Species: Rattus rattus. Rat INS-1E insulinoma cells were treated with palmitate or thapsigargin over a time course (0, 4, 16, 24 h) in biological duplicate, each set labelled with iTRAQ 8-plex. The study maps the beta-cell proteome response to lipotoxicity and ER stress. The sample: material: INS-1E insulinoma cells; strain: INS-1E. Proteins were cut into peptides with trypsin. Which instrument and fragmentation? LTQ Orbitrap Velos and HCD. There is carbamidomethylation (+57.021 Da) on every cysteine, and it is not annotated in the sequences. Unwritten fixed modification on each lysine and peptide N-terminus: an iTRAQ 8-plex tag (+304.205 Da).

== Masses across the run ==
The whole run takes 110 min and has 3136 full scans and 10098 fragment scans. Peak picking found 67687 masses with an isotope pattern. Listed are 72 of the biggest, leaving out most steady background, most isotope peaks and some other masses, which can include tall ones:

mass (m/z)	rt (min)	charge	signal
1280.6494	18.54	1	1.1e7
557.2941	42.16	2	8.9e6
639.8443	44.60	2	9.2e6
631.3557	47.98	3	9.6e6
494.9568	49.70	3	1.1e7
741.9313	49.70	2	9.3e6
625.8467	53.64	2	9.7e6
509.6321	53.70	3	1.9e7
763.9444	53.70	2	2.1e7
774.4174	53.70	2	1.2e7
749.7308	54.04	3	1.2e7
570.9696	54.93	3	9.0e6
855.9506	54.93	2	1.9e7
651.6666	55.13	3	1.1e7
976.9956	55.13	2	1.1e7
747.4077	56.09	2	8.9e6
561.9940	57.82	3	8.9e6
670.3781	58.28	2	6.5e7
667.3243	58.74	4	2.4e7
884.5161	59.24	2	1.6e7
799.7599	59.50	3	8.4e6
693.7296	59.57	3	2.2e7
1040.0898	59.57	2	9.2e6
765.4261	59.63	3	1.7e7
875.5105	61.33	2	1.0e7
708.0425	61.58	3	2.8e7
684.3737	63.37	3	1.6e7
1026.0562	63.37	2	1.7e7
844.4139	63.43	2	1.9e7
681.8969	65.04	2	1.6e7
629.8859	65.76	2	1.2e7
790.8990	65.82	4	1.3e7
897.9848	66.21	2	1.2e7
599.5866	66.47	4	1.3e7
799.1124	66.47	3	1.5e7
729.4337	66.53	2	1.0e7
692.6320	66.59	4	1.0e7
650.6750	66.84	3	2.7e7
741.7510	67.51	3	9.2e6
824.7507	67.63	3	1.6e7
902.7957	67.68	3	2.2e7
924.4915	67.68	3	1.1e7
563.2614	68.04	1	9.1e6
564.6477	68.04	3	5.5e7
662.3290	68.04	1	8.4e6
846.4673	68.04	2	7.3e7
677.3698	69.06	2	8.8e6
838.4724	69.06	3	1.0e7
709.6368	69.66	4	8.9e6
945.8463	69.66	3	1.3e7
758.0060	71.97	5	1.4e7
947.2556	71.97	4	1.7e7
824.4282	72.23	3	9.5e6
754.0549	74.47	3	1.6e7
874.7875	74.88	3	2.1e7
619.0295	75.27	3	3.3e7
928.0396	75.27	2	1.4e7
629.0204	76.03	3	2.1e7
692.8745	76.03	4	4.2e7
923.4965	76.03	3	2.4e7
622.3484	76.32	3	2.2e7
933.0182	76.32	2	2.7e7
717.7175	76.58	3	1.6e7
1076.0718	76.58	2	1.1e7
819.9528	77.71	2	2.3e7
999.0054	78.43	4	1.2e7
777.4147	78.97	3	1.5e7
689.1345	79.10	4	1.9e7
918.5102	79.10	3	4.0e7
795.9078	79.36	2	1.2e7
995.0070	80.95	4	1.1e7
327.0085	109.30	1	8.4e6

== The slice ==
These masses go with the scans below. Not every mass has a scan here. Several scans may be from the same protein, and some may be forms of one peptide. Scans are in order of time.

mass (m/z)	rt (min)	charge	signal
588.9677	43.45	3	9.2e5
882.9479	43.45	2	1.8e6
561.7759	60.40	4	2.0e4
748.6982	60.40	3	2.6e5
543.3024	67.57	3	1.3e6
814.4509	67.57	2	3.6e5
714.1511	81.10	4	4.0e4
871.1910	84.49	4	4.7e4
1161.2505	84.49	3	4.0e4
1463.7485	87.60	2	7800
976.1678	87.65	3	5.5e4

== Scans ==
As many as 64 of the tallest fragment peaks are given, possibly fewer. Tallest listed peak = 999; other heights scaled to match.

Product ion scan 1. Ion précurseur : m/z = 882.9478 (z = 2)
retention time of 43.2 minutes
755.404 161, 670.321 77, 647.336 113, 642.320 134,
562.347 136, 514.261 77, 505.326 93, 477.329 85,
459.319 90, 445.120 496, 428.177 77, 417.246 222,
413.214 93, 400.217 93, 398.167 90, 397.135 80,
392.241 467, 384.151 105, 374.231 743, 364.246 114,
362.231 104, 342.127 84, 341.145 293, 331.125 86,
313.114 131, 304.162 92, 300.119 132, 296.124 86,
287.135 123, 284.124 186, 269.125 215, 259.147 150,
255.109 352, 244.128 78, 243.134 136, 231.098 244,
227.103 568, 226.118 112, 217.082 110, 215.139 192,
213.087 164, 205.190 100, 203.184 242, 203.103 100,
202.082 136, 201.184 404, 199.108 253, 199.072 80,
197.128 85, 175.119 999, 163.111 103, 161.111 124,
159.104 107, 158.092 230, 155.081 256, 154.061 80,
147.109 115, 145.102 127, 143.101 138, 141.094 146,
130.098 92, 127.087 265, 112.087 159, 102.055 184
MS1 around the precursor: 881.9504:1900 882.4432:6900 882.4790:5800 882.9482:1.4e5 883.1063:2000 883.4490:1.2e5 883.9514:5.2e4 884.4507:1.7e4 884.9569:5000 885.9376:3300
Top candidate: SLGPENSETELER (confidence 99%)
From: Shootin-1 (Shtn1, A0MZ67, Rattus norvegicus)
Assigned peaks: 102.055 (imm(E)), 112.087 (imm(R-17)), 158.092 (y1-17), 175.119 (y1), 284.124 (int(GPE)), 287.135 (y2-17), 304.162 (y2), 313.114 (int(ENS-18)), 331.125 (int(ENS)), 341.145 (int(PEN)), 364.246 (a1), 392.241 (b1), 398.167 (int(GPEN)), 400.217 (y3-17), 417.246 (y3), 428.177 (int(PENS)), 477.329 (a2), 505.326 (b2), 562.347 (b3), 647.336 (y5)

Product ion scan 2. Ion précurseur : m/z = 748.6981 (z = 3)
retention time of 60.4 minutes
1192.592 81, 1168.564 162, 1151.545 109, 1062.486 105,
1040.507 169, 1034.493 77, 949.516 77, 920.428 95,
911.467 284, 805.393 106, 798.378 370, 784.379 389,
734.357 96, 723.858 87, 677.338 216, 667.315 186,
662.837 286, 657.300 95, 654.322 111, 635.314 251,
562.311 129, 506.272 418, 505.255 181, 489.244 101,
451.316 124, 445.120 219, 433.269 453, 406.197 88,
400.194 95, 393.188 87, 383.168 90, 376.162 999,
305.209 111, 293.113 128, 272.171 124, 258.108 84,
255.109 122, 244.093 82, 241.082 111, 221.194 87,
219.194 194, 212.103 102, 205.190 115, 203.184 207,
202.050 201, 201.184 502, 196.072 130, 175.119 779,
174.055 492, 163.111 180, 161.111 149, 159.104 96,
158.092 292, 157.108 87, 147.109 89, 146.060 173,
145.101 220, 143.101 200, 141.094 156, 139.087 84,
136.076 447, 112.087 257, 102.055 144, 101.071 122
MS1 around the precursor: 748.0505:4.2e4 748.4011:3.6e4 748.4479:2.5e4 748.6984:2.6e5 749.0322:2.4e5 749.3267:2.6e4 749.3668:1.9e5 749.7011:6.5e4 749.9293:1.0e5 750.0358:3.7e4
Top candidate: QEDGADRQELYELW(diox)R (confidence 90%)
From: SKI3 subunit of superkiller complex (Skic3, D3ZL50, Rattus norvegicus)
Assigned peaks: 101.071 (imm(Q)), 102.055 (imm(E)), 112.087 (imm(R-17)), 136.076 (imm(Y)), 157.108 (y1-18), 158.092 (y1-17), 175.119 (y1), 244.093 (int(DGA)), 258.108 (int(QE)), 293.113 (int(YE)), 305.209 (intact tag), 376.162 (y2-17), 393.188 (y2), 400.194 (int(DRQ)), 406.197 (int(ELY)), 433.269 (b1), 489.244 (y3-17), 506.272 (y3), 562.311 (b2), 635.314 (y4), 654.322 (y9-17^2), 662.837 (y9^2), 667.315 (b9^2), 677.338 (b3), 723.858 (b10^2), 734.357 (b4), 784.379 (y12^2), 798.378 (y5), 805.393 (b5), 911.467 (y6), 920.428 (b6), 1040.507 (y7), 1151.545 (y8-17), 1168.564 (y8)

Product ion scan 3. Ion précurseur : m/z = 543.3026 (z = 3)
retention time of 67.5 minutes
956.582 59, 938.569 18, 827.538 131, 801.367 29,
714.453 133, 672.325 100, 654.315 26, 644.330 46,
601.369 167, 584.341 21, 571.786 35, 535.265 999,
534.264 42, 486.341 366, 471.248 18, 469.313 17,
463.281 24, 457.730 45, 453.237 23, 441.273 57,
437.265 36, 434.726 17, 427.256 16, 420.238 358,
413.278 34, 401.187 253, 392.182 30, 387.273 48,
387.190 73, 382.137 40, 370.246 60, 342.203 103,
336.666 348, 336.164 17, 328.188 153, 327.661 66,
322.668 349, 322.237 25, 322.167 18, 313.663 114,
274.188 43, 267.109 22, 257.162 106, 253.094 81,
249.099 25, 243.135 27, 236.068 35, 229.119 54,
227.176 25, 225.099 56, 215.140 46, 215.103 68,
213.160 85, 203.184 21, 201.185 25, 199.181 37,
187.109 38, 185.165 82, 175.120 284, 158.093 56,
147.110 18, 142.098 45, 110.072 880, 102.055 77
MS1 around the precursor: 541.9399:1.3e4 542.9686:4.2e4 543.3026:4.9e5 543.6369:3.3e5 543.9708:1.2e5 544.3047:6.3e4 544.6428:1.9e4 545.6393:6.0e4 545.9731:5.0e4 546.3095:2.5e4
Top candidate: DDHELIDVLVR (confidence 99%)
From: SKI3 subunit of superkiller complex (Skic3, D3ZL50, Rattus norvegicus)
Assigned peaks: 102.055 (imm(E)), 110.072 (imm(H)), 158.093 (y1-17), 175.120 (y1), 185.165 (int(VL-28)), 187.109 (int(DV-28)), 199.181 (int(LI-28)), 213.160 (int(VL)), 215.103 (int(DV)), 215.140 (int(EL-28)), 225.099 (int(DH-28)), 227.176 (int(LI)), 229.119 (int(ID)), 243.135 (int(EL)), 249.099 (int(HE-18)), 253.094 (int(DH)), 257.162 (y2-17), 267.109 (int(HE)), 274.188 (y2), 327.661 (b3-18^2), 328.188 (int(IDV)), 336.666 (b3^2), 342.203 (int(LID)), 370.246 (y3-17), 382.137 (int(DHE)), 387.273 (y3), 392.182 (b4-18^2), 401.187 (b4^2), 420.238 (b1), 427.256 (int(DVLV)), 441.273 (int(LIDV)), 457.730 (b5^2), 469.313 (y4-17), 471.248 (int(ELID)), 486.341 (y4), 535.265 (b2), 571.786 (b7^2), 584.341 (y5-17), 601.369 (y5), 644.330 (a3), 654.315 (b3-18), 672.325 (b3), 714.453 (y6), 801.367 (b4), 827.538 (y7), 938.569 (y8-18), 956.582 (y8)

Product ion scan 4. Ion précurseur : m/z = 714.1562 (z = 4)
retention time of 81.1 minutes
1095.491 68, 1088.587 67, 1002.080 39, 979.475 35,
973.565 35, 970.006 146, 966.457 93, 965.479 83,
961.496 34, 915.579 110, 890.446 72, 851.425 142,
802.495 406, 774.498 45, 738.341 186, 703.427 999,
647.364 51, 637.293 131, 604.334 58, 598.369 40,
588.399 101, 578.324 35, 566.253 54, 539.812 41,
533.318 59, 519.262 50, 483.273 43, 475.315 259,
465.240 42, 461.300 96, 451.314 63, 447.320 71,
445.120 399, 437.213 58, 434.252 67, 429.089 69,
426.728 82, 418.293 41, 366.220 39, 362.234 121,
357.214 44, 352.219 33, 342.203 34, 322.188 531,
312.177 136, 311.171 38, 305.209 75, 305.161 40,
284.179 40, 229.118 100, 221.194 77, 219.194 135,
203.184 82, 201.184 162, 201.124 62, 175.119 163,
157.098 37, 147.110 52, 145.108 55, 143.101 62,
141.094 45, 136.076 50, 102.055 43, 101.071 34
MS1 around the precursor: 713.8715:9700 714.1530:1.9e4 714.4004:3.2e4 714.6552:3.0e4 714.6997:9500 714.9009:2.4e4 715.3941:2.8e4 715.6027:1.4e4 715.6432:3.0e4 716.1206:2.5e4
Top candidate: GLLDVLPKNSLEDLTAEDFR (confidence 90%)
From: E3 ubiquitin-protein ligase UBR5 (Ubr5, Q62671, Rattus norvegicus)
Assigned peaks: 102.055 (imm(E)), 175.119 (y1), 201.124 (int(SL)), 229.118 (int(LD)), 305.161 (y2-17), 305.209 (intact tag), 322.188 (y2), 342.203 (int(LLD)), 362.234 (b1), 437.213 (y3), 447.320 (a2), 475.315 (b2), 566.253 (y4), 588.399 (b3), 637.293 (y5), 703.427 (b4), 738.341 (y6), 774.498 (a5), 802.495 (b5), 851.425 (y7), 915.579 (b6), 961.496 (y14-17^2), 966.457 (y8), 970.006 (y14^2), 973.565 (int(PKNSLE)), 1002.080 (b13^2), 1095.491 (y9)

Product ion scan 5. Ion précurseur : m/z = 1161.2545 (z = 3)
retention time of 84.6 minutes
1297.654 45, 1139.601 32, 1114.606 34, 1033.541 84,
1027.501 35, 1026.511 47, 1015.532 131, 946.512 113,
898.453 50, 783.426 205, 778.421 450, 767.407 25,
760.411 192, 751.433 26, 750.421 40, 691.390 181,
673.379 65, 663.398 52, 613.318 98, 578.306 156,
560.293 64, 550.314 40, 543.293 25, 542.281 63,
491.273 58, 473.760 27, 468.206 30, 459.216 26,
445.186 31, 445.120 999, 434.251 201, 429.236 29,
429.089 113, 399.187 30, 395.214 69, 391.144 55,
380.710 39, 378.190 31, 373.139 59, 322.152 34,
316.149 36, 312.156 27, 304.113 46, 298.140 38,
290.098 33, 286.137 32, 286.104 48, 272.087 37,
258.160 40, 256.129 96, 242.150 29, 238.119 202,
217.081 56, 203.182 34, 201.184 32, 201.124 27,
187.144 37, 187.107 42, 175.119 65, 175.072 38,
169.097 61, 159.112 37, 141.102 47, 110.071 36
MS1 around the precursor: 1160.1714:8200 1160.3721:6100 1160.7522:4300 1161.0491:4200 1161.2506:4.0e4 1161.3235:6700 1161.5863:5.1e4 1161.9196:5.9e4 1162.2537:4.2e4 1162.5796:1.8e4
Top candidate: EGSLSPASVSSDTLSDLGISALQDGLAFHM(ox)R (confidence 90%)
From: Acetyl-CoA carboxylase 1 (Acaca, P11497, Rattus norvegicus)
Assigned peaks: 110.071 (imm(H)), 175.119 (y1), 238.119 (int(SPA-18)), 242.150 (int(GLA)), 256.129 (int(SPA)), 258.160 (y2-64), 272.087 (int(SSD-18)), 286.104 (int(SDT-18)), 286.137 (int(DLG)), 290.098 (int(SSD)), 298.140 (int(LSD-18)), 304.113 (int(SDT)), 316.149 (int(LSD)), 322.152 (y2), 391.144 (int(SSDT)), 395.214 (y3-64), 429.236 (int(LSDL)), 434.251 (b1), 459.216 (y3), 491.273 (b2), 542.281 (y4-64), 543.293 (y4-64 isotope), 550.314 (a3), 560.293 (b3-18), 578.306 (b3), 613.318 (y5-64), 663.398 (a4), 673.379 (b4-18), 691.390 (b4), 750.421 (a5), 751.433 (a5 isotope), 760.411 (b5-18), 778.421 (b5), 783.426 (y7-64), 898.453 (y8-64), 946.512 (b7), 1015.532 (b8-18), 1026.511 (y9-64), 1027.501 (y9-64 isotope), 1033.541 (b8), 1114.606 (b9-18), 1139.601 (y10-64), 1297.654 (y12-64)

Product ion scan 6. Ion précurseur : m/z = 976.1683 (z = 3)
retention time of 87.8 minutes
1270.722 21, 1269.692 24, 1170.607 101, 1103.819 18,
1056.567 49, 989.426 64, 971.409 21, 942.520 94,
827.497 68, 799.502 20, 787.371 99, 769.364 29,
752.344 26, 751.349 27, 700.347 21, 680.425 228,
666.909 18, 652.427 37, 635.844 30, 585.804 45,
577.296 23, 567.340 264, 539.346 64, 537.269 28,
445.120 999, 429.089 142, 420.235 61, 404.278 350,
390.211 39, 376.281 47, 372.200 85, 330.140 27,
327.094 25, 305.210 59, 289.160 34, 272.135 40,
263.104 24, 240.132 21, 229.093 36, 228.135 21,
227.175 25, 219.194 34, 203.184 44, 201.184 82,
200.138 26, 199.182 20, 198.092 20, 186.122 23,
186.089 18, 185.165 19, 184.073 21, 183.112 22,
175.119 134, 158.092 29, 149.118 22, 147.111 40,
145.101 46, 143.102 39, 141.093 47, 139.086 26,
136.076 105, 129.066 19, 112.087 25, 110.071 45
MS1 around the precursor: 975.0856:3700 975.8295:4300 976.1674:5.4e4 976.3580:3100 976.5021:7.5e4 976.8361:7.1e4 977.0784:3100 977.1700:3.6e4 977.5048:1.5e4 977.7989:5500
Top candidate: VYLFDNNVILSGANLSDSYFTNR (confidence 99%)
From: CDP-diacylglycerol--glycerol-3-phosphate 3-phosphatidyltransferase (Pgs1, A6HL41, Rattus norvegicus)
Assigned peaks: 112.087 (imm(R-17)), 129.066 (int(GA)), 136.076 (imm(Y)), 158.092 (y1-17), 175.119 (y1), 186.089 (int(AN)), 199.182 (int(IL-28)), 200.138 (int(NL-28)), 227.175 (int(IL)), 228.135 (int(NL)), 229.093 (int(NN)), 263.104 (int(FD)), 272.135 (y2-17), 289.160 (y2), 305.210 (intact tag), 330.140 (int(SGAN)), 372.200 (y3-18), 376.281 (a1), 390.211 (y3), 404.278 (b1), 537.269 (y4), 539.346 (a2), 567.340 (b2), 652.427 (a3), 680.425 (b3), 700.347 (y5), 769.364 (y6-18), 787.371 (y6), 799.502 (a4), 827.497 (b4), 942.520 (b5), 971.409 (y8-18), 989.426 (y8), 1056.567 (b6), 1170.607 (b7), 1269.692 (b8)

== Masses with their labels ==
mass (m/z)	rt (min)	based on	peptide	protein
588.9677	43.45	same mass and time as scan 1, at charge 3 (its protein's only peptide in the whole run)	SLGPENSETELER	Shtn1 (rests on one peptide)
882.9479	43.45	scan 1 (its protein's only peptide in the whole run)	SLGPENSETELER	Shtn1 (rests on one peptide)
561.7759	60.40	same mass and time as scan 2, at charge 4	QEDGADRQELYELW(diox)R	Skic3
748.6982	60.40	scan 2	QEDGADRQELYELW(diox)R	Skic3
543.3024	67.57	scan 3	DDHELIDVLVR	Skic3
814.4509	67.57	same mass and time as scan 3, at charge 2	DDHELIDVLVR	Skic3
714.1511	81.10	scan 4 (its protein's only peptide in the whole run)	GLLDVLPKNSLEDLTAEDFR	Ubr5 (rests on one peptide)
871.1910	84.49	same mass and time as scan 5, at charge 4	EGSLSPASVSSDTLSDLGISALQDGLAFHM(ox)R	Acaca
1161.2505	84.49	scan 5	EGSLSPASVSSDTLSDLGISALQDGLAFHM(ox)R	Acaca
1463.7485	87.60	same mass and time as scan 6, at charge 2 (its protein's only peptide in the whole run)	VYLFDNNVILSGANLSDSYFTNR	Pgs1 (rests on one peptide)
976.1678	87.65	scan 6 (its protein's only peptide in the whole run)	VYLFDNNVILSGANLSDSYFTNR	Pgs1 (rests on one peptide)

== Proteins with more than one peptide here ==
- Scans 2 and 3: 2 peptides of SKI3 subunit of superkiller complex (Skic3, D3ZL50, Rattus norvegicus). These scans cover residues 147-161 and 1533-1543 of its 1563 residues.